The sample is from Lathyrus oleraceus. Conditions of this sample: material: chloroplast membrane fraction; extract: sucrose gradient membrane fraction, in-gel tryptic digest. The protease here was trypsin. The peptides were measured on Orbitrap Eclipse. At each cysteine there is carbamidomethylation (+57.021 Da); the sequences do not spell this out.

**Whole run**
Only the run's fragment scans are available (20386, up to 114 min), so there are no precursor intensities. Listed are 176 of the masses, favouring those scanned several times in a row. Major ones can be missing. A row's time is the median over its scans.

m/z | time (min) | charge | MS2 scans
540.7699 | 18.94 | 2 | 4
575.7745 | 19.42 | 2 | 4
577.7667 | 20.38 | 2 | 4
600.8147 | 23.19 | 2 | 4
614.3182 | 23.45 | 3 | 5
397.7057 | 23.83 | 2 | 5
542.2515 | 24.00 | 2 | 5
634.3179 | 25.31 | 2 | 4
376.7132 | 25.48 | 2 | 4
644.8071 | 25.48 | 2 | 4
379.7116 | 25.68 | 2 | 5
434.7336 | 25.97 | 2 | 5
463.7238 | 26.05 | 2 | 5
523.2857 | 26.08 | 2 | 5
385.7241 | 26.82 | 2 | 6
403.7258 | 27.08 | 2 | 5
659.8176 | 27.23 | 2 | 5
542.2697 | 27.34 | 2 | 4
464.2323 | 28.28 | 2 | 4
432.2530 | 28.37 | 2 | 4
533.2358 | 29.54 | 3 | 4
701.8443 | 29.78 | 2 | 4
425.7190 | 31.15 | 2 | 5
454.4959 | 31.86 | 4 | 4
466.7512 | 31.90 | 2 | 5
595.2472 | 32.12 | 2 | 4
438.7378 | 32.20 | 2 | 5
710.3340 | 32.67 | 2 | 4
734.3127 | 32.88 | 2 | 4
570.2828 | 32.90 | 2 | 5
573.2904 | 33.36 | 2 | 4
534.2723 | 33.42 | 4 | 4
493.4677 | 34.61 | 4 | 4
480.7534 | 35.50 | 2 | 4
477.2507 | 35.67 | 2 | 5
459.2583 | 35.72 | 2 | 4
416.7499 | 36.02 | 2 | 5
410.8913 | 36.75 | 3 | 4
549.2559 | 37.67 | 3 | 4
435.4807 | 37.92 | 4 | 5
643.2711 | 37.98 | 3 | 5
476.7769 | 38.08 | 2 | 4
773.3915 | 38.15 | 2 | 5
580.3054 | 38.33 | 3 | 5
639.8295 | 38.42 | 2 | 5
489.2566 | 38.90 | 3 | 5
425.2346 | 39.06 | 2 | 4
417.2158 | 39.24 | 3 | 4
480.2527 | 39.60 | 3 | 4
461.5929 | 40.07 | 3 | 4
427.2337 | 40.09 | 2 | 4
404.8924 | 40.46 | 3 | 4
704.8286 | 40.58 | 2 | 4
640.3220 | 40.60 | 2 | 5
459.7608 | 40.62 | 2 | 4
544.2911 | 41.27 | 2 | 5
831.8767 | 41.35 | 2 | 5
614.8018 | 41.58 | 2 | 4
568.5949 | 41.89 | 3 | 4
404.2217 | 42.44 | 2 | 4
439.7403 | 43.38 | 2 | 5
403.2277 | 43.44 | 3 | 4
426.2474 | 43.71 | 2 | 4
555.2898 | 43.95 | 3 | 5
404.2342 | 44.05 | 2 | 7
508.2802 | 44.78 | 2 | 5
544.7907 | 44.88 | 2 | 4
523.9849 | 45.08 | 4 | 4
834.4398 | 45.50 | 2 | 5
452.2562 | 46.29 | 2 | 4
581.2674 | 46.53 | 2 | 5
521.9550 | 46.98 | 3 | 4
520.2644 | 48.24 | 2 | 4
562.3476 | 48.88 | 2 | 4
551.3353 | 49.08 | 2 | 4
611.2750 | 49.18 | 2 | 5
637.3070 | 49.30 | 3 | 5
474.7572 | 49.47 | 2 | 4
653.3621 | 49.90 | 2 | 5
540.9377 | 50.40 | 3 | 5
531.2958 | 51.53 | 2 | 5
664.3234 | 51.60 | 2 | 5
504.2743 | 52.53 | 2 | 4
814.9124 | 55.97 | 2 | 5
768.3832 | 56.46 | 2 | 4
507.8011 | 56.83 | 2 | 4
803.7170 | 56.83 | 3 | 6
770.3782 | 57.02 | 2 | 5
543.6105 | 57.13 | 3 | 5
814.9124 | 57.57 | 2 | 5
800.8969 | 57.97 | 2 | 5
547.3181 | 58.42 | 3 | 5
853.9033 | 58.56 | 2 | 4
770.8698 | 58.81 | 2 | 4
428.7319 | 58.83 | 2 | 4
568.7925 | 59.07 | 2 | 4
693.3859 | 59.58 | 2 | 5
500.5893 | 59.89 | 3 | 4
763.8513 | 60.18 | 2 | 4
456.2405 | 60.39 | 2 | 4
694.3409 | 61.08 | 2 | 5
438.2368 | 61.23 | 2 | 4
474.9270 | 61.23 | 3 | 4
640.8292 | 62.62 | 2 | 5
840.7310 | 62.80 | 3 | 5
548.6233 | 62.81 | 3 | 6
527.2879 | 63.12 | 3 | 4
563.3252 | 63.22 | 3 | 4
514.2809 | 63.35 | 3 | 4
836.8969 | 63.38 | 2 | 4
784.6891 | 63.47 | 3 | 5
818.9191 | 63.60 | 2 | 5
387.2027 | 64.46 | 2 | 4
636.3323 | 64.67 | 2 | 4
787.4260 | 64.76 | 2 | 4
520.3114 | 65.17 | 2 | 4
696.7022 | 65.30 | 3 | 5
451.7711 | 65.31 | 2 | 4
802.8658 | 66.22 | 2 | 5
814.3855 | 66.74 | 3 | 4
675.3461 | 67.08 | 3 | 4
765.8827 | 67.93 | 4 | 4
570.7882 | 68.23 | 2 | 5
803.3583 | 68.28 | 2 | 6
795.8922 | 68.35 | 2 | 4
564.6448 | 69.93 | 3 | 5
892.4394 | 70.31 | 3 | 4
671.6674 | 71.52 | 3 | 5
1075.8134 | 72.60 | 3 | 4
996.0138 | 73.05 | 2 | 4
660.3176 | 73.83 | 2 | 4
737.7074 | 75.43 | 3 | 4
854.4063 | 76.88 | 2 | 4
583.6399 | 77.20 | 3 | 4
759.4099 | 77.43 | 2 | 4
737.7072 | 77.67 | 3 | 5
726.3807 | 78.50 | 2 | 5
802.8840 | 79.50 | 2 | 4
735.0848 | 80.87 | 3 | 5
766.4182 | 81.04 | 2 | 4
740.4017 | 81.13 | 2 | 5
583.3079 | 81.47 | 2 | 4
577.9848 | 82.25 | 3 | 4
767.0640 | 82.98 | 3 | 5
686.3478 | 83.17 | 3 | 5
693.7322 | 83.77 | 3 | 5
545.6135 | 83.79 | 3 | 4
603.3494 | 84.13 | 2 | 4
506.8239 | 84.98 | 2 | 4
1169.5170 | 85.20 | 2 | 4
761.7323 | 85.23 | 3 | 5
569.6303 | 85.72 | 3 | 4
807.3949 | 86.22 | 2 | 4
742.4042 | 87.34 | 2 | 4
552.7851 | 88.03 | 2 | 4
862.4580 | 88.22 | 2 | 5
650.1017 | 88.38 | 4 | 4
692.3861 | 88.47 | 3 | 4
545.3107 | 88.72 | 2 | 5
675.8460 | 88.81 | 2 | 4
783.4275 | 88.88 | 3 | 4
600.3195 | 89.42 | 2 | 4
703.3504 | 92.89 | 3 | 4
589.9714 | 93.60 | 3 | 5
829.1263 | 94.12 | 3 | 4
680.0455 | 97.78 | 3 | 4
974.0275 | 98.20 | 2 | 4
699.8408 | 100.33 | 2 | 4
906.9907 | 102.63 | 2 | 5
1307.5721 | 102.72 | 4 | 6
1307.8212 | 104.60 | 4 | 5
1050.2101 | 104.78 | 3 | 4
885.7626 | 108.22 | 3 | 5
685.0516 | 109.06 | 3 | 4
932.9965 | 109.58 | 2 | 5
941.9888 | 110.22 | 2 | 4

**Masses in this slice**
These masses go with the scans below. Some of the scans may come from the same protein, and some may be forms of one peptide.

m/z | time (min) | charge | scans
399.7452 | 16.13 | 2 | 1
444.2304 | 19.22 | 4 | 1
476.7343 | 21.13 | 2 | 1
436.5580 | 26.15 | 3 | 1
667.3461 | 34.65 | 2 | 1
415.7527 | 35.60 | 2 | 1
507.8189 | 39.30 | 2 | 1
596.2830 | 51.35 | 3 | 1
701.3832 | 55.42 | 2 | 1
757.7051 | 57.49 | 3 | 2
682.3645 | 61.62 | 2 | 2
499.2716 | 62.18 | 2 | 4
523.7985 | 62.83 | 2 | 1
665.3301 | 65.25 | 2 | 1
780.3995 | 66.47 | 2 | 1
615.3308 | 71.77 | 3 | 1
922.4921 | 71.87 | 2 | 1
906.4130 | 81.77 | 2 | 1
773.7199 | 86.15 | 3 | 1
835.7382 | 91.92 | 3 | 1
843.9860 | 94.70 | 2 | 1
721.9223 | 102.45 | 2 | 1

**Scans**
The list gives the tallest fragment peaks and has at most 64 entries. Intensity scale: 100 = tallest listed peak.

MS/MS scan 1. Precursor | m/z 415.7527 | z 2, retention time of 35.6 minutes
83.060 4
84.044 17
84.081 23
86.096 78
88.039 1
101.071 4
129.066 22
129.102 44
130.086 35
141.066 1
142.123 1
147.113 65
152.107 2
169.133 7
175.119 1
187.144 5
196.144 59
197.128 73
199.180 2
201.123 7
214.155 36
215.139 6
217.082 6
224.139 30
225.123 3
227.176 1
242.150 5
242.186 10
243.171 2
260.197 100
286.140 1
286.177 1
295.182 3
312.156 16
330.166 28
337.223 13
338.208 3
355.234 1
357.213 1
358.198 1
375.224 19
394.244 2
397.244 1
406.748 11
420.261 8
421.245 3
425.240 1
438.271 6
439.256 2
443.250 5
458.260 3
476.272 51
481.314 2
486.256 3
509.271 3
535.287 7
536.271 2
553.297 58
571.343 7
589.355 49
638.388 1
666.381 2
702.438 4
Sequences that fit:
1) QILTDIK [near certain]
Marked peaks:
83.060 4 ?
84.044 17 immonium Q-17
84.081 23 immonium K-17
86.096 78 immonium L/I
88.039 1 immonium D
101.071 4 a1
129.066 22 ?
129.102 44 y1-18
130.086 35 y1-17
141.066 1 ?
142.123 1 ?
147.113 65 y1
152.107 2 ?
169.133 7 ?
175.119 1 ?
187.144 5 int(LT-28)
196.144 59 ?
197.128 73 int(LT-18)
199.180 2 int(IL-28)
201.123 7 ?
214.155 36 a2
215.139 6 int(LT)
217.082 6 int(TD)
224.139 30 b2-18
225.123 3 b2-17
227.176 1 int(IL)
242.150 5 b2
242.186 10 y2-18
243.171 2 y2-17
260.197 100 y2
286.140 1 ?
286.177 1 y5-18^2
295.182 3 y5^2
312.156 16 int(LTD-18)
330.166 28 int(LTD)
337.223 13 b3-18
338.208 3 b3-17
355.234 1 b3
357.213 1 y3-18
358.198 1 y3-17
375.224 19 y3
394.244 2 ?
397.244 1 ?
406.748 11 precursor-18^2
420.261 8 ?
421.245 3 ?
425.240 1 ?
438.271 6 b4-18
439.256 2 b4-17
443.250 5 int(ILTD)
458.260 3 y4-18
476.272 51 y4
481.314 2 ?
486.256 3 ?
509.271 3 ?
535.287 7 ?
536.271 2 ?
553.297 58 b5-18
571.343 7 y5-18
589.355 49 y5
638.388 1 ?
666.381 2 b6-18
702.438 4 y6

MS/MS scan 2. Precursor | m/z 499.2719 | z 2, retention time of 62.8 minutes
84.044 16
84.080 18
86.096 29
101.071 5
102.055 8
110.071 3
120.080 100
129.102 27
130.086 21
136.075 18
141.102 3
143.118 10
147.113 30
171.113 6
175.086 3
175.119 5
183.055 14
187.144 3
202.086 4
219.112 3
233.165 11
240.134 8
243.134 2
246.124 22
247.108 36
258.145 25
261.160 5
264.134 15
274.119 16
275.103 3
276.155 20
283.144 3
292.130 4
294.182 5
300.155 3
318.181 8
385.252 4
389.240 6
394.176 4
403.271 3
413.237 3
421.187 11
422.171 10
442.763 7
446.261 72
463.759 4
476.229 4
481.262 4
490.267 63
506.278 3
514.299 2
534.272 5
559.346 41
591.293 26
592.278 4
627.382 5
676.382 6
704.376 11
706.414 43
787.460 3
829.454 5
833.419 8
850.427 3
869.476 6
Sequences that fit:
1) QYFLGLEK [near certain]
Marked peaks:
84.044 16 immonium E-18
84.080 18 immonium K-17
86.096 29 immonium L/I
101.071 5 a1
102.055 8 immonium E
110.071 3 ?
120.080 100 immonium F
129.102 27 y1-18
130.086 21 y1-17
136.075 18 immonium Y
141.102 3 ?
143.118 10 int(LG-28)
147.113 30 y1
171.113 6 int(LG)
175.086 3 ?
175.119 5 ?
183.055 14 ?
187.144 3 ?
202.086 4 ?
219.112 3 ?
233.165 11 int(FL-28)
240.134 8 ?
243.134 2 int(LE)
246.124 22 ?
247.108 36 ?
258.145 25 y2-18
261.160 5 int(FL)
264.134 15 a2
274.119 16 b2-18
275.103 3 b2-17
276.155 20 y2
283.144 3 ?
292.130 4 b2
294.182 5 ?
300.155 3 int(GLE)
318.181 8 int(FLG)
385.252 4 ?
389.240 6 y3
394.176 4 ?
403.271 3 ?
413.237 3 int(LGLE)
421.187 11 b3-18
422.171 10 b3-17
442.763 7 ?
446.261 72 y4
463.759 4 ?
476.229 4 ?
481.262 4 ?
490.267 63 precursor-18^2
506.278 3 ?
514.299 2 ?
534.272 5 b4-18
559.346 41 y5
591.293 26 b5-18
592.278 4 b5-17
627.382 5 ?
676.382 6 ?
704.376 11 b6-18
706.414 43 y6
787.460 3 ?
829.454 5 ?
833.419 8 b7-18
850.427 3 ?
869.476 6 y7

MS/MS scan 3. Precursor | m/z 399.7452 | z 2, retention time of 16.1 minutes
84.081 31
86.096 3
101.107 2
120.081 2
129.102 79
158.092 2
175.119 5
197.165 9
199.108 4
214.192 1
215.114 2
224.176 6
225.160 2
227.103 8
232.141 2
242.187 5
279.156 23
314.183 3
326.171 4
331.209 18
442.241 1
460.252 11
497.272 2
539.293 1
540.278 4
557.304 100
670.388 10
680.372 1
Sequences that fit:
1) KLPEVGR [near certain]
Marked peaks:
84.081 31 immonium K-17
86.096 3 immonium L/I
101.107 2 a1
120.081 2 ?
129.102 79 ?
158.092 2 y1-17
175.119 5 y1
197.165 9 ?
199.108 4 int(PE-28)
214.192 1 a2
215.114 2 y2-17
224.176 6 b2-18
225.160 2 b2-17
227.103 8 int(PE)
232.141 2 y2
242.187 5 b2
279.156 23 y5^2
314.183 3 y3-17
326.171 4 int(PEV)
331.209 18 y3
442.241 1 y4-18
460.252 11 y4
497.272 2 ?
539.293 1 y5-18
540.278 4 y5-17
557.304 100 y5
670.388 10 y6
680.372 1 ?

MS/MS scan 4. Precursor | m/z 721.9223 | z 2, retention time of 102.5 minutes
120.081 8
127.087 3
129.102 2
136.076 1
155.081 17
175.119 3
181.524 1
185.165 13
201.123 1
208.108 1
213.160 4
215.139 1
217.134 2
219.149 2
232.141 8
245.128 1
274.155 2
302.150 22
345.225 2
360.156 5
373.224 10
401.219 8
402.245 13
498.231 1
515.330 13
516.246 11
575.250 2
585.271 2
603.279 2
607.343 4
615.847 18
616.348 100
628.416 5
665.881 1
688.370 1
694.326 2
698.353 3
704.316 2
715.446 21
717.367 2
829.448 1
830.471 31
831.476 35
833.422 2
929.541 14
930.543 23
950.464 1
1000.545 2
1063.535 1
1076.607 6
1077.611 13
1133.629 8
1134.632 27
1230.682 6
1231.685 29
Sequences that fit:
1) LVPGFVDSIIGIGR [near certain]
Marked peaks:
120.081 8 immonium F
127.087 3 ?
129.102 2 ?
136.076 1 ?
155.081 17 ?
175.119 3 y1
181.524 1 ?
185.165 13 a2
201.123 1 ?
208.108 1 ?
213.160 4 b2
215.139 1 ?
217.134 2 ?
219.149 2 ?
232.141 8 y2
245.128 1 ?
274.155 2 ?
302.150 22 int(PGF)
345.225 2 y3
360.156 5 ?
373.224 10 ?
401.219 8 int(VPGF)
402.245 13 y4
498.231 1 ?
515.330 13 y5
516.246 11 int(PGFVD)
575.250 2 ?
585.271 2 ?
603.279 2 int(PGFVDS)
607.343 4 ?
615.847 18 y12^2
616.348 100 ?
628.416 5 y6
665.881 1 ?
688.370 1 ?
694.326 2 ?
698.353 3 ?
704.316 2 ?
715.446 21 y7
717.367 2 ?
829.448 1 ?
830.471 31 y8
831.476 35 ?
833.422 2 ?
929.541 14 y9
930.543 23 ?
950.464 1 ?
1000.545 2 ?
1063.535 1 ?
1076.607 6 y10
1077.611 13 ?
1133.629 8 y11
1134.632 27 ?
1230.682 6 y12
1231.685 29 ?

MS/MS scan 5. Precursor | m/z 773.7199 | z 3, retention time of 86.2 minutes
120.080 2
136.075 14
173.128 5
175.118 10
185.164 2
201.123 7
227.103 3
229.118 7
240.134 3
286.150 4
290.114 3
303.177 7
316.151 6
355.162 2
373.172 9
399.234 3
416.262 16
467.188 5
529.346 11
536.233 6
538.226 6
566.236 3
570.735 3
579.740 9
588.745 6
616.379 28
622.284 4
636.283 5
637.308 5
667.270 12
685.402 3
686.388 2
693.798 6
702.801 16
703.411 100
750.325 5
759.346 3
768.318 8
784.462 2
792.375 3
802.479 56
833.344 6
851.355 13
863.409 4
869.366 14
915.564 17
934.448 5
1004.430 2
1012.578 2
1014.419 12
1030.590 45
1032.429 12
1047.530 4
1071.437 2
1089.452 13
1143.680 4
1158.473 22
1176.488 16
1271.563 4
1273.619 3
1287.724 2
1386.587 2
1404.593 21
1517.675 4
Sequences that fit:
1) AEEHAETTYGSIDLVSSIIQR [near certain]
Marked peaks:
120.080 2 ?
136.075 14 immonium Y
173.128 5 int(SI-28)
175.118 10 y1
185.164 2 ?
201.123 7 int(SI)
227.103 3 ?
229.118 7 int(ID)
240.134 3 ?
286.150 4 y2-17
290.114 3 ?
303.177 7 y2
316.151 6 int(SID)
355.162 2 ?
373.172 9 int(GSID)
399.234 3 y3-17
416.262 16 y3
467.188 5 b4
529.346 11 y4
536.233 6 ?
538.226 6 b5
566.236 3 ?
570.735 3 ?
579.740 9 b11-18^2
588.745 6 b11^2
616.379 28 y5
622.284 4 ?
636.283 5 b12-18^2
637.308 5 ?
667.270 12 b6
685.402 3 y6-18
686.388 2 y6-17
693.798 6 b13-18^2
702.801 16 b13^2
703.411 100 y6
750.325 5 ?
759.346 3 b14^2
768.318 8 b7
784.462 2 y7-18
792.375 3 ?
802.479 56 y7
833.344 6 ?
851.355 13 b8-18
863.409 4 ?
869.366 14 b8
915.564 17 y8
934.448 5 ?
1004.430 2 a9
1012.578 2 y9-18
1014.419 12 b9-18
1030.590 45 y9
1032.429 12 b9
1047.530 4 ?
1071.437 2 b10-18
1089.452 13 b10
1143.680 4 y10
1158.473 22 b11-18
1176.488 16 b11
1271.563 4 b12-18
1273.619 3 ?
1287.724 2 y12
1386.587 2 b13-18
1404.593 21 b13
1517.675 4 b14

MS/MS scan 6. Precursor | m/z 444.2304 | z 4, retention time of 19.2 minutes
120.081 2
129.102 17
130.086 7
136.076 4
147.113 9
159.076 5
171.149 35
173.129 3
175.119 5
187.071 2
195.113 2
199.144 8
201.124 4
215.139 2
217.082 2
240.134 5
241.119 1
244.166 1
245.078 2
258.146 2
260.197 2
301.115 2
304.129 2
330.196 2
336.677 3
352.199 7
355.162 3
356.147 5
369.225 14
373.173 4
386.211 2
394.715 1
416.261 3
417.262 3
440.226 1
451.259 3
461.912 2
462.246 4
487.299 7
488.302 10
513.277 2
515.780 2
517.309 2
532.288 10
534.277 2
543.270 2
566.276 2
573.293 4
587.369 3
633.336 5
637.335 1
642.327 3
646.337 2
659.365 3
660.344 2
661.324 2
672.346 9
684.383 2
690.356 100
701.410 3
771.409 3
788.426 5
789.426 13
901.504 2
Sequences that fit: no peptide assigned

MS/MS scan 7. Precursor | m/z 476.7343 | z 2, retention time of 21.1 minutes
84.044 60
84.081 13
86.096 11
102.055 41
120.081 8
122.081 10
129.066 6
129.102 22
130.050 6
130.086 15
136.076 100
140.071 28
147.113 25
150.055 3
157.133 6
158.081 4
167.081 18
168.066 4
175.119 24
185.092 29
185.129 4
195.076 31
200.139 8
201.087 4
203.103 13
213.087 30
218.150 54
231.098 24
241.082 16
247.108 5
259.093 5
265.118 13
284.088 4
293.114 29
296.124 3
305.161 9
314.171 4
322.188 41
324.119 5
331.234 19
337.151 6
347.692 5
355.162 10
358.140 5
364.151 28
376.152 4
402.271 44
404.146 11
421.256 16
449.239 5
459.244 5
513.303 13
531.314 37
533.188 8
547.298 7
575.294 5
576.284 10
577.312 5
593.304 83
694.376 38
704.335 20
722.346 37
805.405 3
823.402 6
Sequences that fit:
1) EEYEAIAK [near certain]
Marked peaks:
84.044 60 immonium E-18
84.081 13 immonium K-17
86.096 11 immonium L/I
102.055 41 a1
120.081 8 ?
122.081 10 ?
129.066 6 ?
129.102 22 y1-18
130.050 6 ?
130.086 15 y1-17
136.076 100 immonium Y
140.071 28 ?
147.113 25 y1
150.055 3 ?
157.133 6 int(AI-28)
158.081 4 ?
167.081 18 ?
168.066 4 ?
175.119 24 ?
185.092 29 ?
185.129 4 int(AI)
195.076 31 ?
200.139 8 y2-18
201.087 4 int(EA)
203.103 13 ?
213.087 30 ?
218.150 54 y2
231.098 24 a2
241.082 16 b2-18
247.108 5 ?
259.093 5 b2
265.118 13 int(EY-28)
284.088 4 ?
293.114 29 int(EY)
296.124 3 ?
305.161 9 ?
314.171 4 int(EAI)
322.188 41 ?
324.119 5 ?
331.234 19 y3
337.151 6 ?
347.692 5 y6^2
355.162 10 ?
358.140 5 ?
364.151 28 int(YEA)
376.152 4 ?
402.271 44 y4
404.146 11 b3-18
421.256 16 ?
449.239 5 ?
459.244 5 ?
513.303 13 y5-18
531.314 37 y5
533.188 8 b4-18
547.298 7 ?
575.294 5 ?
576.284 10 ?
577.312 5 ?
593.304 83 ?
694.376 38 y6
704.335 20 ?
722.346 37 ?
805.405 3 y7-18
823.402 6 ?

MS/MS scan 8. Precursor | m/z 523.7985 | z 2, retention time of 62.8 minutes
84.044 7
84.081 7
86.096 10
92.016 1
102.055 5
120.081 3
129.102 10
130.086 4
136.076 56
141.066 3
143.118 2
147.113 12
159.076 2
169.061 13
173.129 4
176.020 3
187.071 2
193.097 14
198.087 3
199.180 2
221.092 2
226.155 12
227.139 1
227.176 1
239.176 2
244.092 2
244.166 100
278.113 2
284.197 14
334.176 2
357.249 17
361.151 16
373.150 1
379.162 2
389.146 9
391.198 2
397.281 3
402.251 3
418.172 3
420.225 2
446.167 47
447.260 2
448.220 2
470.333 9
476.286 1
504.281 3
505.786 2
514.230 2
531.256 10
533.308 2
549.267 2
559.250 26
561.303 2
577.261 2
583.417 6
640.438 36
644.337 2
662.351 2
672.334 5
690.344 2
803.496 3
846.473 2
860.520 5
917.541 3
Sequences that fit:
1) EGGYGLIIPK [near certain]
Marked peaks:
84.044 7 immonium E-18
84.081 7 immonium K-17
86.096 10 immonium L/I
92.016 1 ?
102.055 5 a1
120.081 3 ?
129.102 10 y1-18
130.086 4 y1-17
136.076 56 immonium Y
141.066 3 ?
143.118 2 ?
147.113 12 y1
159.076 2 a2
169.061 13 b2-18
173.129 4 ?
176.020 3 ?
187.071 2 b2
193.097 14 int(GY-28)
198.087 3 ?
199.180 2 int(LI-28)
221.092 2 int(GY)
226.155 12 y2-18
227.139 1 y2-17
227.176 1 int(LI)
239.176 2 ?
244.092 2 b3
244.166 100 y2
278.113 2 int(GGY)
284.197 14 int(GLI)
334.176 2 int(YGL)
357.249 17 y3
361.151 16 ?
373.150 1 ?
379.162 2 ?
389.146 9 b4-18
391.198 2 int(GYGL)
397.281 3 int(GLII)
402.251 3 y7^2
418.172 3 ?
420.225 2 ?
446.167 47 b5-18
447.260 2 int(YGLI)
448.220 2 ?
470.333 9 y4
476.286 1 ?
504.281 3 ?
505.786 2 ?
514.230 2 ?
531.256 10 ?
533.308 2 ?
549.267 2 a6
559.250 26 b6-18
561.303 2 ?
577.261 2 b6
583.417 6 y5
640.438 36 y6
644.337 2 ?
662.351 2 a7
672.334 5 b7-18
690.344 2 b7
803.496 3 y7
846.473 2 ?
860.520 5 y8
917.541 3 y9

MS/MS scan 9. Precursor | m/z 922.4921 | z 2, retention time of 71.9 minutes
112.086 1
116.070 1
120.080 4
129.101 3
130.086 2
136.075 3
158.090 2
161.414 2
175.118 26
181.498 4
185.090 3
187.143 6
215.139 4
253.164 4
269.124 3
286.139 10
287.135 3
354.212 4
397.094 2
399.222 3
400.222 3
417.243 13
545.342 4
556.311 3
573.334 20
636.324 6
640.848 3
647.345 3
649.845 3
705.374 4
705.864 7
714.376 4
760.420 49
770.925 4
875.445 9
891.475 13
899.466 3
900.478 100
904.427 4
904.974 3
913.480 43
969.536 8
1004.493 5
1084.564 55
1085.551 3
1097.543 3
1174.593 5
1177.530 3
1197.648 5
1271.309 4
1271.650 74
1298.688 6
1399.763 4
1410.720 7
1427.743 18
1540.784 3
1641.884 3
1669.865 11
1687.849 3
Sequences that fit:
1) TTTLRPAVEDLTELER [near certain]
Marked peaks:
112.086 1 immonium R-17
116.070 1 ?
120.080 4 ?
129.101 3 ?
130.086 2 ?
136.075 3 ?
158.090 2 y1-17
161.414 2 ?
175.118 26 y1
181.498 4 ?
185.090 3 b2-18
187.143 6 int(TL-28)
215.139 4 int(TL)
253.164 4 ?
269.124 3 ?
286.139 10 b3-18
287.135 3 y2-17
354.212 4 ?
397.094 2 ?
399.222 3 b4-18
400.222 3 y3-17
417.243 13 y3
545.342 4 a5
556.311 3 b5-17
573.334 20 b5
636.324 6 y11^2
640.848 3 b12-18^2
647.345 3 y5
649.845 3 b12^2
705.374 4 b13-18^2
705.864 7 b13-17^2
714.376 4 b13^2
760.420 49 y6
770.925 4 b14^2
875.445 9 y7
891.475 13 ?
899.466 3 ?
900.478 100 ?
904.427 4 ?
904.974 3 ?
913.480 43 precursor-18^2
969.536 8 b9
1004.493 5 y8
1084.564 55 b10
1085.551 3 y9-18
1097.543 3 ?
1174.593 5 y10
1177.530 3 ?
1197.648 5 b11
1271.309 4 ?
1271.650 74 y11
1298.688 6 b12
1399.763 4 ?
1410.720 7 b13-17
1427.743 18 b13
1540.784 3 ?
1641.884 3 y14
1669.865 11 b15
1687.849 3 ?

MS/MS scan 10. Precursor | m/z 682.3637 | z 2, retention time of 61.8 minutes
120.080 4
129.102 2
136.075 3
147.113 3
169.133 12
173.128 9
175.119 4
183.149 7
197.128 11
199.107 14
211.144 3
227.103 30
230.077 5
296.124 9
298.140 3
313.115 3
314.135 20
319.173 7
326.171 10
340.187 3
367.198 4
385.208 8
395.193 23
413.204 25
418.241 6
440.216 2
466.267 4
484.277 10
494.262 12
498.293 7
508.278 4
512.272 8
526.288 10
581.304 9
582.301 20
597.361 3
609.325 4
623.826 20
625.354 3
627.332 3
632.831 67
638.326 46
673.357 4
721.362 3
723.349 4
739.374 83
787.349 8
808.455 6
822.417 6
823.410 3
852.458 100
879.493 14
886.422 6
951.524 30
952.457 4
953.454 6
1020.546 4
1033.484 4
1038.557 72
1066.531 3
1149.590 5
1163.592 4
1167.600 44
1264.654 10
Sequences that fit:
1) VPESVLTGYVGSR [near certain]
Marked peaks:
120.080 4 ?
129.102 2 ?
136.075 3 immonium Y
147.113 3 ?
169.133 12 a2
173.128 9 ?
175.119 4 y1
183.149 7 ?
197.128 11 b2
199.107 14 int(PE-28)
211.144 3 ?
227.103 30 int(PE)
230.077 5 ?
296.124 9 int(PES-18)
298.140 3 ?
313.115 3 ?
314.135 20 int(PES)
319.173 7 y3
326.171 10 b3
340.187 3 ?
367.198 4 ?
385.208 8 a4
395.193 23 b4-18
413.204 25 b4
418.241 6 y4
440.216 2 ?
466.267 4 ?
484.277 10 a5
494.262 12 b5-18
498.293 7 ?
508.278 4 ?
512.272 8 b5
526.288 10 int(PESVL)
581.304 9 y5
582.301 20 ?
597.361 3 a6
609.325 4 ?
623.826 20 y12-18^2
625.354 3 b6
627.332 3 int(PESVLT)
632.831 67 y12^2
638.326 46 y6
673.357 4 precursor-18^2
721.362 3 y7-18
723.349 4 ?
739.374 83 y7
787.349 8 ?
808.455 6 ?
822.417 6 ?
823.410 3 ?
852.458 100 y8
879.493 14 ?
886.422 6 ?
951.524 30 y9
952.457 4 ?
953.454 6 ?
1020.546 4 y10-18
1033.484 4 ?
1038.557 72 y10
1066.531 3 ?
1149.590 5 y11-18
1163.592 4 ?
1167.600 44 y11
1264.654 10 y12

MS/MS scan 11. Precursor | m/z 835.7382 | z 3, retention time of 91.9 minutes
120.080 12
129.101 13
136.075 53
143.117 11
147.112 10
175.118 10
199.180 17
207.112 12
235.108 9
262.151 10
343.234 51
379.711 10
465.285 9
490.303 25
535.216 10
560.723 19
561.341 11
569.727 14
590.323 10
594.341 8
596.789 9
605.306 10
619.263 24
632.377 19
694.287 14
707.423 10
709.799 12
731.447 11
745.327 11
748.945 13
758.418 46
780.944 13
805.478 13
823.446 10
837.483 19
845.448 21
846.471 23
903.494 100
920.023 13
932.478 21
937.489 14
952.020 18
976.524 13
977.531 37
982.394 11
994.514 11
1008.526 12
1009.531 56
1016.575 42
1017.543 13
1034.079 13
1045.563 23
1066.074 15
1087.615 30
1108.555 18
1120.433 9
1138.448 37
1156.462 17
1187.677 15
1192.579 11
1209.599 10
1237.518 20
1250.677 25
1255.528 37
Sequences that fit:
1) VN(+0.98)GM(+15.99)FQSSNSSVYAIGDVAAFPVK [very likely]
2) VNGM(+15.99)FQ(+0.98)SSNSSVYAIGDVAAFPVK [long shot]
Marked peaks for the leading candidate:
120.080 12 immonium F
129.101 13 y1-18
136.075 53 immonium Y
143.117 11 ?
147.112 10 y1
175.118 10 ?
199.180 17 ?
207.112 12 int(YA-28)
235.108 9 int(YA)
262.151 10 ?
343.234 51 y3
379.711 10 ?
465.285 9 ?
490.303 25 y4
535.216 10 ?
560.723 19 ?
561.341 11 y5
569.727 14 ?
590.323 10 ?
594.341 8 ?
596.789 9 ?
605.306 10 ?
619.263 24 ?
632.377 19 y6
694.287 14 b6
707.423 10 ?
709.799 12 ?
731.447 11 y7
745.327 11 ?
748.945 13 ?
758.418 46 ?
780.944 13 ?
805.478 13 ?
823.446 10 ?
837.483 19 ?
845.448 21 ?
846.471 23 y8
903.494 100 y9
920.023 13 ?
932.478 21 ?
937.489 14 ?
952.020 18 ?
976.524 13 ?
977.531 37 ?
982.394 11 b9
994.514 11 ?
1008.526 12 ?
1009.531 56 ?
1016.575 42 y10
1017.543 13 ?
1034.079 13 ?
1045.563 23 ?
1066.074 15 ?
1087.615 30 y11
1108.555 18 ?
1120.433 9 ?
1138.448 37 b11-18
1156.462 17 b11
1187.677 15 ?
1192.579 11 ?
1209.599 10 ?
1237.518 20 b12-18
1250.677 25 y12
1255.528 37 b12

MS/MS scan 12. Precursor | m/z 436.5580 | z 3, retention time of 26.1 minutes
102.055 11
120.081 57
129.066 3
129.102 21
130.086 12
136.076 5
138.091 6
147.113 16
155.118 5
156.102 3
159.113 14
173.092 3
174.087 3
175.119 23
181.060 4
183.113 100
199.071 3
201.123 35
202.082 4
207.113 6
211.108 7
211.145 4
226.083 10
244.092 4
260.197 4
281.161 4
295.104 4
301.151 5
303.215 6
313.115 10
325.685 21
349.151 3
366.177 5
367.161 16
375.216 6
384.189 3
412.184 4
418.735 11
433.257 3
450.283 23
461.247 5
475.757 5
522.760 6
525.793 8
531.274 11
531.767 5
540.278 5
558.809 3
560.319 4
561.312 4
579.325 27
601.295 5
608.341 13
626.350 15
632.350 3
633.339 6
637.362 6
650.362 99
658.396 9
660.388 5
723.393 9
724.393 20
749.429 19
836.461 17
Sequences that fit:
1) EVENSVAEFKR [near certain]
Marked peaks:
102.055 11 a1
120.081 57 immonium F
129.066 3 ?
129.102 21 ?
130.086 12 ?
136.076 5 ?
138.091 6 ?
147.113 16 ?
155.118 5 ?
156.102 3 ?
159.113 14 ?
173.092 3 ?
174.087 3 int(NS-28)
175.119 23 y1
181.060 4 ?
183.113 100 ?
199.071 3 ?
201.123 35 a2
202.082 4 int(NS)
207.113 6 ?
211.108 7 b2-18
211.145 4 ?
226.083 10 int(EN-18)
244.092 4 int(EN)
260.197 4 ?
281.161 4 y4-18^2
295.104 4 ?
301.151 5 int(NSV)
303.215 6 y2
313.115 10 ?
325.685 21 y5^2
349.151 3 ?
366.177 5 ?
367.161 16 ?
375.216 6 y6^2
384.189 3 ?
412.184 4 ?
418.735 11 y7^2
433.257 3 y3-17
450.283 23 y3
461.247 5 ?
475.757 5 y8^2
522.760 6 ?
525.793 8 ?
531.274 11 y9-18^2
531.767 5 y9-17^2
540.278 5 y9^2
558.809 3 ?
560.319 4 ?
561.312 4 y4-18
579.325 27 y4
601.295 5 ?
608.341 13 ?
626.350 15 ?
632.350 3 y5-18
633.339 6 y5-17
637.362 6 ?
650.362 99 y5
658.396 9 ?
660.388 5 ?
723.393 9 ?
724.393 20 ?
749.429 19 y6
836.461 17 y7

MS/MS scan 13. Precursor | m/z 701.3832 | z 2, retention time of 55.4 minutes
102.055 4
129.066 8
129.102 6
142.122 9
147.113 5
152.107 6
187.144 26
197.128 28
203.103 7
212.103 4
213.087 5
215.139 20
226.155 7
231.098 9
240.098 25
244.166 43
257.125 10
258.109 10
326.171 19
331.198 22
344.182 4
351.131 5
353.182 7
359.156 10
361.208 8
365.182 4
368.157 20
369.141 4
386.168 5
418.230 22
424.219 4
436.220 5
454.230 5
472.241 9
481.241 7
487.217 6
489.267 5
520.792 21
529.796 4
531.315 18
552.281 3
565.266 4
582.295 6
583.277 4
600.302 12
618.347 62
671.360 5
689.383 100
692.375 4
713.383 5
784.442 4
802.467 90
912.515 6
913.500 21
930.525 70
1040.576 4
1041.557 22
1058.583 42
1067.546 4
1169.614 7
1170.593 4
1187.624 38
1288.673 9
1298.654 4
Sequences that fit:
1) LTEQQLASLSSPK [near certain]
Marked peaks:
102.055 4 immonium E
129.066 8 ?
129.102 6 y1-18
142.122 9 ?
147.113 5 y1
152.107 6 ?
187.144 26 a2
197.128 28 b2-18
203.103 7 int(TE-28)
212.103 4 ?
213.087 5 int(TE-18)
215.139 20 b2
226.155 7 y2-18
231.098 9 int(TE)
240.098 25 int(EQ-18)
244.166 43 y2
257.125 10 int(QQ)
258.109 10 int(EQ)
326.171 19 b3-18
331.198 22 y3
344.182 4 b3
351.131 5 ?
353.182 7 ?
359.156 10 int(TEQ)
361.208 8 ?
365.182 4 ?
368.157 20 int(EQQ-18)
369.141 4 ?
386.168 5 int(EQQ)
418.230 22 y4
424.219 4 ?
436.220 5 ?
454.230 5 b4-18
472.241 9 b4
481.241 7 ?
487.217 6 int(TEQQ)
489.267 5 ?
520.792 21 y10-18^2
529.796 4 y10^2
531.315 18 y5
552.281 3 ?
565.266 4 ?
582.295 6 ?
583.277 4 b5-17
600.302 12 b5
618.347 62 y6
671.360 5 ?
689.383 100 y7
692.375 4 precursor-18^2
713.383 5 b6
784.442 4 ?
802.467 90 y8
912.515 6 y9-18
913.500 21 y9-17
930.525 70 y9
1040.576 4 y10-18
1041.557 22 y10-17
1058.583 42 y10
1067.546 4 ?
1169.614 7 y11-18
1170.593 4 y11-17
1187.624 38 y11
1288.673 9 y12
1298.654 4 ?

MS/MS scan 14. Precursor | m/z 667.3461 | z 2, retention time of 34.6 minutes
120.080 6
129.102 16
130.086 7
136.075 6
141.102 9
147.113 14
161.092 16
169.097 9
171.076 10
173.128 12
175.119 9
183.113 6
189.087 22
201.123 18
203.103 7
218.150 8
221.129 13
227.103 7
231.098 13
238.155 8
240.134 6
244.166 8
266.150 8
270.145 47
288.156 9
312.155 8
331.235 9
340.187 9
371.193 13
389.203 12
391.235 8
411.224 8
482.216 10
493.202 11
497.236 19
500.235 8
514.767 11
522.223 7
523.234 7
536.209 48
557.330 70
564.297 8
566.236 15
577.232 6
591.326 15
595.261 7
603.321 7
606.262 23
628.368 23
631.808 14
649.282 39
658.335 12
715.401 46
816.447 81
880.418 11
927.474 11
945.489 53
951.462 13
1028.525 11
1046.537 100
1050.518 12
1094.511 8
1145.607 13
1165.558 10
Sequences that fit:
1) TSVTETSAPELAK [near certain]
Marked peaks:
120.080 6 ?
129.102 16 y1-18
130.086 7 y1-17
136.075 6 ?
141.102 9 int(AP-28)
147.113 14 y1
161.092 16 a2
169.097 9 int(AP)
171.076 10 b2-18
173.128 12 ?
175.119 9 ?
183.113 6 ?
189.087 22 b2
201.123 18 y2-17
203.103 7 int(TE-28)
218.150 8 y2
221.129 13 ?
227.103 7 int(PE)
231.098 13 int(TE)
238.155 8 ?
240.134 6 ?
244.166 8 ?
266.150 8 ?
270.145 47 b3-18
288.156 9 b3
312.155 8 ?
331.235 9 y3
340.187 9 int(PEL)
371.193 13 b4-18
389.203 12 b4
391.235 8 ?
411.224 8 int(APEL)
482.216 10 ?
493.202 11 ?
497.236 19 ?
500.235 8 b5-18
514.767 11 y10-18^2
522.223 7 ?
523.234 7 ?
536.209 48 ?
557.330 70 y5
564.297 8 y11-18^2
566.236 15 ?
577.232 6 ?
591.326 15 ?
595.261 7 ?
603.321 7 ?
606.262 23 ?
628.368 23 y6
631.808 14 ?
649.282 39 ?
658.335 12 precursor-18^2
715.401 46 y7
816.447 81 y8
880.418 11 ?
927.474 11 y9-18
945.489 53 y9
951.462 13 ?
1028.525 11 y10-18
1046.537 100 y10
1050.518 12 ?
1094.511 8 ?
1145.607 13 y11
1165.558 10 ?

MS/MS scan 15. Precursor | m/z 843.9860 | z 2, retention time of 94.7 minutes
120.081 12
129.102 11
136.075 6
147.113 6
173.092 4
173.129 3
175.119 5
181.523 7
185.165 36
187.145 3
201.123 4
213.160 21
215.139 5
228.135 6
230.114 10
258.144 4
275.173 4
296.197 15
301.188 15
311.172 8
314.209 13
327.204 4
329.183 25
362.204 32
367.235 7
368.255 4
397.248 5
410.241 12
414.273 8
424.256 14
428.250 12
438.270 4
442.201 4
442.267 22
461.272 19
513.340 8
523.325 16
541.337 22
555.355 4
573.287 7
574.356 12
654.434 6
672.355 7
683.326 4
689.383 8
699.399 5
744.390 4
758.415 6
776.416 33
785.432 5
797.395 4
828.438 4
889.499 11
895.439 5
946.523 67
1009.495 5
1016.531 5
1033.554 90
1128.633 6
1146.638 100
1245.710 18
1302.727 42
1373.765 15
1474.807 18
Sequences that fit:
1) VITAGVLSGISDIVSQK [near certain]
Marked peaks:
120.081 12 ?
129.102 11 y1-18
136.075 6 ?
147.113 6 y1
173.092 4 int(TA)
173.129 3 int(LS-28)
175.119 5 ?
181.523 7 ?
185.165 36 a2
187.145 3 int(IT-28)
201.123 4 int(LS)
213.160 21 b2
215.139 5 int(IT)
228.135 6 int(AGV)
230.114 10 int(TAG)
258.144 4 y2-17
275.173 4 y2
296.197 15 b3-18
301.188 15 ?
311.172 8 ?
314.209 13 b3
327.204 4 ?
329.183 25 int(TAGV)
362.204 32 y3
367.235 7 b4-18
368.255 4 ?
397.248 5 ?
410.241 12 ?
414.273 8 a5
424.256 14 b5-18
428.250 12 int(IVSQ)
438.270 4 ?
442.201 4 ?
442.267 22 b5
461.272 19 y4
513.340 8 a6
523.325 16 b6-18
541.337 22 b6
555.355 4 ?
573.287 7 ?
574.356 12 y5
654.434 6 ?
672.355 7 y6-17
683.326 4 ?
689.383 8 y6
699.399 5 ?
744.390 4 ?
758.415 6 ?
776.416 33 y7
785.432 5 ?
797.395 4 ?
828.438 4 ?
889.499 11 y8
895.439 5 ?
946.523 67 y9
1009.495 5 ?
1016.531 5 y10-17
1033.554 90 y10
1128.633 6 y11-18
1146.638 100 y11
1245.710 18 y12
1302.727 42 y13
1373.765 15 y14
1474.807 18 y15

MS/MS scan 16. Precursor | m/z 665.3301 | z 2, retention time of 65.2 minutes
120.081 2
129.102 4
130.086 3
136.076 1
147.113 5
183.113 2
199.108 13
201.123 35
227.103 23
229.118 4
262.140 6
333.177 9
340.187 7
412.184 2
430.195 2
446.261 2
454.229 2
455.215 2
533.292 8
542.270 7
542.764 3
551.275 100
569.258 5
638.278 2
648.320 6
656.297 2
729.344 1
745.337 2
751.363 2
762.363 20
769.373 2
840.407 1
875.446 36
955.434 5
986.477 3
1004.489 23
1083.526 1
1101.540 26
Sequences that fit:
1) DLPELNDSIADK [near certain]
Marked peaks:
120.081 2 ?
129.102 4 y1-18
130.086 3 y1-17
136.076 1 ?
147.113 5 y1
183.113 2 ?
199.108 13 int(PE-28)
201.123 35 a2
227.103 23 int(PE)
229.118 4 b2
262.140 6 y2
333.177 9 y3
340.187 7 int(LPE)
412.184 2 ?
430.195 2 int(LNDS)
446.261 2 y4
454.229 2 int(PELN)
455.215 2 b4
533.292 8 y5
542.270 7 y10-18^2
542.764 3 y10-17^2
551.275 100 y10^2
569.258 5 int(PELND)
638.278 2 ?
648.320 6 y6
656.297 2 ?
729.344 1 ?
745.337 2 y7-17
751.363 2 ?
762.363 20 y7
769.373 2 ?
840.407 1 ?
875.446 36 y8
955.434 5 ?
986.477 3 y9-18
1004.489 23 y9
1083.526 1 y10-18
1101.540 26 y10

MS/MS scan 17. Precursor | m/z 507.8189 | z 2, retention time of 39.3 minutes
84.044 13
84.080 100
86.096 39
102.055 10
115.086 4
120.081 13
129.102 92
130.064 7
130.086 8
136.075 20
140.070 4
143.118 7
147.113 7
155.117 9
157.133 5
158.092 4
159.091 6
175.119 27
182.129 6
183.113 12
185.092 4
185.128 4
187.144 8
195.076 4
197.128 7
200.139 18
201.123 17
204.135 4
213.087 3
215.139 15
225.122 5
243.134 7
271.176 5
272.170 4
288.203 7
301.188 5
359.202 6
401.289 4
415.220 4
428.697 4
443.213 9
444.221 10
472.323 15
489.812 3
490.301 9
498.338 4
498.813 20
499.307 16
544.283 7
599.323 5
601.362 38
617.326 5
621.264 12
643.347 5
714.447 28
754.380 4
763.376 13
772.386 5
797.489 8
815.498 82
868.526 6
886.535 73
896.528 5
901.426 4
Sequences that fit:
1) KATIEAILR [near certain]
Marked peaks:
84.044 13 immonium E-18
84.080 100 immonium K-17
86.096 39 immonium L/I
102.055 10 immonium E
115.086 4 ?
120.081 13 ?
129.102 92 ?
130.064 7 ?
130.086 8 ?
136.075 20 ?
140.070 4 ?
143.118 7 ?
147.113 7 ?
155.117 9 ?
157.133 5 int(AI-28)
158.092 4 y1-17
159.091 6 ?
175.119 27 y1
182.129 6 b2-18
183.113 12 b2-17
185.092 4 ?
185.128 4 int(AI)
187.144 8 int(TI-28)
195.076 4 ?
197.128 7 int(TI-18)
200.139 18 b2
201.123 17 ?
204.135 4 ?
213.087 3 ?
215.139 15 int(TI)
225.122 5 int(IE-18)
243.134 7 int(IE)
271.176 5 y2-17
272.170 4 ?
288.203 7 y2
301.188 5 b3
359.202 6 ?
401.289 4 y3
415.220 4 int(ATIE)
428.697 4 ?
443.213 9 ?
444.221 10 ?
472.323 15 y4
489.812 3 ?
490.301 9 ?
498.338 4 ?
498.813 20 precursor-18^2
499.307 16 precursor-17^2
544.283 7 ?
599.323 5 ?
601.362 38 y5
617.326 5 ?
621.264 12 ?
643.347 5 ?
714.447 28 y6
754.380 4 ?
763.376 13 ?
772.386 5 ?
797.489 8 y7-18
815.498 82 y7
868.526 6 y8-18
886.535 73 y8
896.528 5 ?
901.426 4 ?

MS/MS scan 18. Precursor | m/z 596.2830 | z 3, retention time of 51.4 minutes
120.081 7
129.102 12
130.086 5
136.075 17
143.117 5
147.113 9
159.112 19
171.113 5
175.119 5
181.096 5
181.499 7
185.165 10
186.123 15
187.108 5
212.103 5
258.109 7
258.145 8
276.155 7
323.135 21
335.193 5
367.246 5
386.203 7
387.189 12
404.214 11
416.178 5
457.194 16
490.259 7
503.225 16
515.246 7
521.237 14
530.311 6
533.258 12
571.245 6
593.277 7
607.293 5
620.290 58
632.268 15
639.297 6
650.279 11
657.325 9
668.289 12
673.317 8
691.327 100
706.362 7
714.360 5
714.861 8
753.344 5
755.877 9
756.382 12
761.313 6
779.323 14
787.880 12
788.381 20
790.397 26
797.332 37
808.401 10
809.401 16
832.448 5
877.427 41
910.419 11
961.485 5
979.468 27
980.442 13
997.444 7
Sequences that fit:
1) EPNPTEEISVASEQEK [near certain]
Marked peaks:
120.081 7 ?
129.102 12 y1-18
130.086 5 y1-17
136.075 17 ?
143.117 5 int(VA-28)
147.113 9 y1
159.112 19 int(SV-28)
171.113 5 int(VA)
175.119 5 ?
181.096 5 ?
181.499 7 ?
185.165 10 ?
186.123 15 ?
187.108 5 int(SV)
212.103 5 int(PN)
258.109 7 int(EQ)
258.145 8 y2-18
276.155 7 y2
323.135 21 b3-18
335.193 5 ?
367.246 5 ?
386.203 7 y3-18
387.189 12 y3-17
404.214 11 y3
416.178 5 int(ASEQ)
457.194 16 int(PTEE)
490.259 7 ?
503.225 16 ?
515.246 7 y4-18
521.237 14 b5-18
530.311 6 ?
533.258 12 y4
571.245 6 ?
593.277 7 ?
607.293 5 ?
620.290 58 y5
632.268 15 ?
639.297 6 ?
650.279 11 b6-18
657.325 9 ?
668.289 12 b6
673.317 8 y6-18
691.327 100 y6
706.362 7 ?
714.360 5 ?
714.861 8 ?
753.344 5 ?
755.877 9 ?
756.382 12 ?
761.313 6 ?
779.323 14 b7-18
787.880 12 ?
788.381 20 ?
790.397 26 y7
797.332 37 b7
808.401 10 ?
809.401 16 ?
832.448 5 ?
877.427 41 y8
910.419 11 b8
961.485 5 ?
979.468 27 ?
980.442 13 ?
997.444 7 b9

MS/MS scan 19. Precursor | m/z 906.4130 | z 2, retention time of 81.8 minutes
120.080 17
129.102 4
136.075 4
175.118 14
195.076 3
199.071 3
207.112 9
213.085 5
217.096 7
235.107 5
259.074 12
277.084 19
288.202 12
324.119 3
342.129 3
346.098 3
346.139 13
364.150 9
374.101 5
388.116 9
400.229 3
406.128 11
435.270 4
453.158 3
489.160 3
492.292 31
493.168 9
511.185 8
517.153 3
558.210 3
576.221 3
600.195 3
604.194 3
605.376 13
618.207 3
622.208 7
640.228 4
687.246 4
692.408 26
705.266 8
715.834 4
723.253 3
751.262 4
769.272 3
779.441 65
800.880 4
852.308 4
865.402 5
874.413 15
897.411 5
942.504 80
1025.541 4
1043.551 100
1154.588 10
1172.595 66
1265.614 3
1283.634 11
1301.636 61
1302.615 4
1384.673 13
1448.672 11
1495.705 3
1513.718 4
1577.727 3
Sequences that fit:
1) FSEM(+15.99)EETYSSLGFLR [near certain]
Marked peaks:
120.080 17 immonium F
129.102 4 ?
136.075 4 immonium Y
175.118 14 y1
195.076 3 ?
199.071 3 ?
207.112 9 a2
213.085 5 ?
217.096 7 b2-18
235.107 5 b2
259.074 12 int(EM(+15.99)-18)
277.084 19 int(EM(+15.99))
288.202 12 y2
324.119 3 ?
342.129 3 ?
346.098 3 ?
346.139 13 b3-18
364.150 9 b3
374.101 5 ?
388.116 9 int(EM(+15.99)E-18)
400.229 3 ?
406.128 11 int(EM(+15.99)E)
435.270 4 y3
453.158 3 ?
489.160 3 ?
492.292 31 y4
493.168 9 ?
511.185 8 b4
517.153 3 ?
558.210 3 ?
576.221 3 ?
600.195 3 ?
604.194 3 ?
605.376 13 y5
618.207 3 ?
622.208 7 ?
640.228 4 b5
687.246 4 ?
692.408 26 y6
705.266 8 ?
715.834 4 y12-18^2
723.253 3 ?
751.262 4 b6-18
769.272 3 b6
779.441 65 y7
800.880 4 ?
852.308 4 b7-18
865.402 5 ?
874.413 15 precursor-64^2
897.411 5 precursor-18^2
942.504 80 y8
1025.541 4 y9-18
1043.551 100 y9
1154.588 10 y10-18
1172.595 66 y10
1265.614 3 ?
1283.634 11 y11-18
1301.636 61 y11
1302.615 4 ?
1384.673 13 y12-64
1448.672 11 y12
1495.705 3 ?
1513.718 4 y13-64
1577.727 3 y13

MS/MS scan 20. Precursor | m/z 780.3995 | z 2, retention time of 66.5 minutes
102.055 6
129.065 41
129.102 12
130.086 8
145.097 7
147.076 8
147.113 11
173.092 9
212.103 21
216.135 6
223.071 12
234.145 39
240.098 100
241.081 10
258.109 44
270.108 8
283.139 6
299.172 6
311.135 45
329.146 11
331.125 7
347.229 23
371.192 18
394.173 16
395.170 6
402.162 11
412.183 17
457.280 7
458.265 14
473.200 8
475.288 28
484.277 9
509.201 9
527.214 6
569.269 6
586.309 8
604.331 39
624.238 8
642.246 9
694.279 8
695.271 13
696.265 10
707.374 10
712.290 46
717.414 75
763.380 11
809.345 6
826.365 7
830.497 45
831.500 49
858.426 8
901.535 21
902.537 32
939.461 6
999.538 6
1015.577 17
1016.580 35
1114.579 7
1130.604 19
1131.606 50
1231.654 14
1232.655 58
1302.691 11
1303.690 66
Sequences that fit:
1) EQATDNAILEQISK [near certain]
Marked peaks:
102.055 6 a1
129.065 41 ?
129.102 12 y1-18
130.086 8 y1-17
145.097 7 int(AT-28)
147.076 8 ?
147.113 11 y1
173.092 9 int(AT)
212.103 21 ?
216.135 6 y2-18
223.071 12 ?
234.145 39 y2
240.098 100 b2-18
241.081 10 b2-17
258.109 44 b2
270.108 8 ?
283.139 6 ?
299.172 6 int(NAI)
311.135 45 b3-18
329.146 11 b3
331.125 7 int(TDN)
347.229 23 y3
371.192 18 int(LEQ)
394.173 16 ?
395.170 6 ?
402.162 11 int(ATDN)
412.183 17 b4-18
457.280 7 y4-18
458.265 14 y4-17
473.200 8 ?
475.288 28 y4
484.277 9 int(ILEQ)
509.201 9 ?
527.214 6 b5-18
569.269 6 ?
586.309 8 ?
604.331 39 y5
624.238 8 ?
642.246 9 ?
694.279 8 ?
695.271 13 ?
696.265 10 ?
707.374 10 ?
712.290 46 b7-18
717.414 75 y6
763.380 11 ?
809.345 6 ?
826.365 7 b8-17
830.497 45 y7
831.500 49 ?
858.426 8 ?
901.535 21 y8
902.537 32 ?
939.461 6 ?
999.538 6 ?
1015.577 17 y9
1016.580 35 ?
1114.579 7 ?
1130.604 19 y10
1131.606 50 ?
1231.654 14 y11
1232.655 58 ?
1302.691 11 y12
1303.690 66 ?

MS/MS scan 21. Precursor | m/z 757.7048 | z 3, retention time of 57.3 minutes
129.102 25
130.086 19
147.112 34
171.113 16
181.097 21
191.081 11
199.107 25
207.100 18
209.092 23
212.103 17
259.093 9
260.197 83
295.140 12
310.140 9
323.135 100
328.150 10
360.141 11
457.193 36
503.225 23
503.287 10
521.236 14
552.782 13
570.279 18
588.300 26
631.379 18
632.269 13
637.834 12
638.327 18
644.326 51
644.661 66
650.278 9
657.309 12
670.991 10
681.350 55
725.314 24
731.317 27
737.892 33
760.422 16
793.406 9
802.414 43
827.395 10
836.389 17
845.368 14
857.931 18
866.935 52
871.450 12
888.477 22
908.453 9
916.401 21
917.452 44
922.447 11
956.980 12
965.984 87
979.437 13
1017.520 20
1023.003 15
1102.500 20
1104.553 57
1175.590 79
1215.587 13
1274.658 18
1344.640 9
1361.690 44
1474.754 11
Relative to scan 18, the neutral mass is about 484.27 Da heavier. Shared peaks include that scan's y1. Shifted by that mass: scan 18's y2 to 760.422 (y6 here), y3 to 888.477 (y7 here), y4 to 1017.520 (y8 here), y5 to 1104.553 (y9 here), y6 to 1175.590 (y10 here).
Sequences that fit:
1) EPNPTEEISVASEQEKQDIK [near certain]
Marked peaks:
129.102 25 y1-18
130.086 19 y1-17
147.112 34 y1
171.113 16 int(VA)
181.097 21 ?
191.081 11 ?
199.107 25 a2
207.100 18 ?
209.092 23 b2-18
212.103 17 int(PN)
259.093 9 int(EE)
260.197 83 y2
295.140 12 ?
310.140 9 int(PTE-18)
323.135 100 b3-18
328.150 10 int(PTE)
360.141 11 int(TEE)
457.193 36 int(PTEE)
503.225 23 ?
503.287 10 y4
521.236 14 b5-18
552.782 13 y9^2
570.279 18 int(PTEEI)
588.300 26 y10^2
631.379 18 y5
632.269 13 ?
637.834 12 y11^2
638.327 18 ?
644.326 51 y17^3
644.661 66 y17^3 M+1
650.278 9 b6-18
657.309 12 int(PTEEIS)
670.991 10 ?
681.350 55 y12^2
725.314 24 ?
731.317 27 ?
737.892 33 y13^2
760.422 16 y6
793.406 9 y14-18^2
802.414 43 y14^2
827.395 10 ?
836.389 17 ?
845.368 14 ?
857.931 18 y15-18^2
866.935 52 y15^2
871.450 12 y7-17
888.477 22 y7
908.453 9 y16-18^2
916.401 21 ?
917.452 44 y16^2
922.447 11 ?
956.980 12 y17-18^2
965.984 87 y17^2
979.437 13 b9-18
1017.520 20 y8
1023.003 15 y18^2
1102.500 20 ?
1104.553 57 y9
1175.590 79 y10
1215.587 13 ?
1274.658 18 y11
1344.640 9 ?
1361.690 44 y12
1474.754 11 ?

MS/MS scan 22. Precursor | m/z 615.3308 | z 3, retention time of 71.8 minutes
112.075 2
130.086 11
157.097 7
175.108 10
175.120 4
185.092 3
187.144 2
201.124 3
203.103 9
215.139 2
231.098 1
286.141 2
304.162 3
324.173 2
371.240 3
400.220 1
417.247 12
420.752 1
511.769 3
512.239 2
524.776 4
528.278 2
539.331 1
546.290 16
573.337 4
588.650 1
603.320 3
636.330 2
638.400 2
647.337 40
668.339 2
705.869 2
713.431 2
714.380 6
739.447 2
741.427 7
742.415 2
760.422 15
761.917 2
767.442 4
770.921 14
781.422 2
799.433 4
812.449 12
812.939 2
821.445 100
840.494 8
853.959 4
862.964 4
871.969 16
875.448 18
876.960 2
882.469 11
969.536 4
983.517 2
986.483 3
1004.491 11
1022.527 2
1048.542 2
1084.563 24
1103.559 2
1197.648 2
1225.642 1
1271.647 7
The same neutral mass as scan 9, in a different charge state and at about the same time. Shared peaks include that scan's y1, y3, y5, y6, y7, y8, y11 and y11^2.
Sequences that fit:
1) TTTLRPAVEDLTELER [near certain]
Marked peaks:
112.075 2 ?
130.086 11 ?
157.097 7 ?
175.108 10 a2
175.120 4 y1
185.092 3 b2-18
187.144 2 int(TL-28)
201.124 3 ?
203.103 9 b2
215.139 2 int(TL)
231.098 1 int(TE)
286.141 2 b3-18
304.162 3 y2
324.173 2 y5^2
371.240 3 int(TLR)
400.220 1 y3-17
417.247 12 y3
420.752 1 b8^2
511.769 3 ?
512.239 2 int(PAVED)
524.776 4 ?
528.278 2 y4-18
539.331 1 ?
546.290 16 y4
573.337 4 b5
588.650 1 ?
603.320 3 ?
636.330 2 y11^2
638.400 2 ?
647.337 40 y5
668.339 2 ?
705.869 2 ?
713.431 2 a7
714.380 6 b13^2
739.447 2 ?
741.427 7 b7
742.415 2 y6-18
760.422 15 y6
761.917 2 b14-18^2
767.442 4 ?
770.921 14 b14^2
781.422 2 ?
799.433 4 ?
812.449 12 ?
812.939 2 y14-17^2
821.445 100 y14^2
840.494 8 b8
853.959 4 ?
862.964 4 y15-18^2
871.969 16 y15^2
875.448 18 y7
876.960 2 ?
882.469 11 ?
969.536 4 b9
983.517 2 ?
986.483 3 y8-18
1004.491 11 y8
1022.527 2 ?
1048.542 2 ?
1084.563 24 b10
1103.559 2 y9
1197.648 2 b11
1225.642 1 ?
1271.647 7 y11

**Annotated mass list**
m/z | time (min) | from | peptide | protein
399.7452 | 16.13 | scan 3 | KLPEVGR | TATA
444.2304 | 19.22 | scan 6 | unknown | -
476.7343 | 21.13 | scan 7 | EEYEAIAK | monodehydroascorbate reductase (NADH) (A0A9D5B5F5)
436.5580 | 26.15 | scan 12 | EVENSVAEFKR | peptidylprolyl isomerase (A0A9D5B8B1)
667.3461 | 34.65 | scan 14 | TSVTETSAPELAK | Uncharacterized protein (A0A9D5ABX6)
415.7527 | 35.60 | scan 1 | QILTDIK | Ribosomal 40S subunit protein S13 (A0A9D4WRP5)
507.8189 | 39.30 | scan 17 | KATIEAILR | peptidylprolyl isomerase (A0A9D5B8B1)
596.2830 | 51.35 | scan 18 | EPNPTEEISVASEQEK | TATA
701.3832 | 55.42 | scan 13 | LTEQQLASLSSPK | peptidylprolyl isomerase (A0A9D5B8B1)
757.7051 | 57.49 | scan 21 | EPNPTEEISVASEQEKQDIK | a variant or close relative of TATA
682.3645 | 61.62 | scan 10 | VPESVLTGYVGSR | peptidylprolyl isomerase (A0A9D5B8B1)
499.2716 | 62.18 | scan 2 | QYFLGLEK | lhca3
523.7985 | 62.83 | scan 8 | EGGYGLIIPK | Ribosome-binding factor psrp1 (A0A9D4WRL9)
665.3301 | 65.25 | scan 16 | DLPELNDSIADK | peptidylprolyl isomerase (A0A9D5B8B1)
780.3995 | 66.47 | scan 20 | EQATDNAILEQISK | peptidylprolyl isomerase (A0A9D5B8B1)
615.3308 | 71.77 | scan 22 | TTTLRPAVEDLTELER | monodehydroascorbate reductase (NADH) (A0A9D5B5F5)
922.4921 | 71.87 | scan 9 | TTTLRPAVEDLTELER | monodehydroascorbate reductase (NADH) (A0A9D5B5F5)
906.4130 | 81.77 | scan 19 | FSEM(+15.99)EETYSSLGFLR | peptidylprolyl isomerase (A0A9D5B8B1)
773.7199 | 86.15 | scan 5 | AEEHAETTYGSIDLVSSIIQR | Ribosome-binding factor psrp1 (A0A9D4WRL9)
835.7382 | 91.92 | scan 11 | VN(+0.98)GM(+15.99)FQSSNSSVYAIGDVAAFPVK (site uncertain) | monodehydroascorbate reductase (NADH) (A0A9D5B5F5)
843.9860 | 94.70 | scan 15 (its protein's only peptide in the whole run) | VITAGVLSGISDIVSQK | Peroxisomal membrane protein pmp22 (A0A9D5GZY9) (rests on one peptide)
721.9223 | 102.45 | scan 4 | LVPGFVDSIIGIGR | peptidylprolyl isomerase (A0A9D5B8B1)

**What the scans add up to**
- Scans 3, 18 and 21: 3 peptides of Sec-independent protein translocase protein TATA, chloroplastic (TATA, Q9XH46) or of its close relatives.
- Scans 4, 10, 12, 13, 16, 17, 19 and 20: 8 peptides of peptidylprolyl isomerase (KIW84_020261, A0A9D5B8B1). These scans cover residues 135-147, 151-159, 184-198, 301-314, 351-362, 390-403, 435-447 and 489-499 of its 537 residues.
- Scans 5 and 8: 2 peptides of Ribosome-binding factor psrp1 (KIW84_052247, A0A9D4WRL9). These scans cover residues 218-238 and 340-349 of its 372 residues.
- Scans 7, 9, 11 and 22: 3 peptides of monodehydroascorbate reductase (NADH) (KIW84_035069, A0A9D5B5F5). These scans cover residues 280-303 and 396-419 of its 483 residues.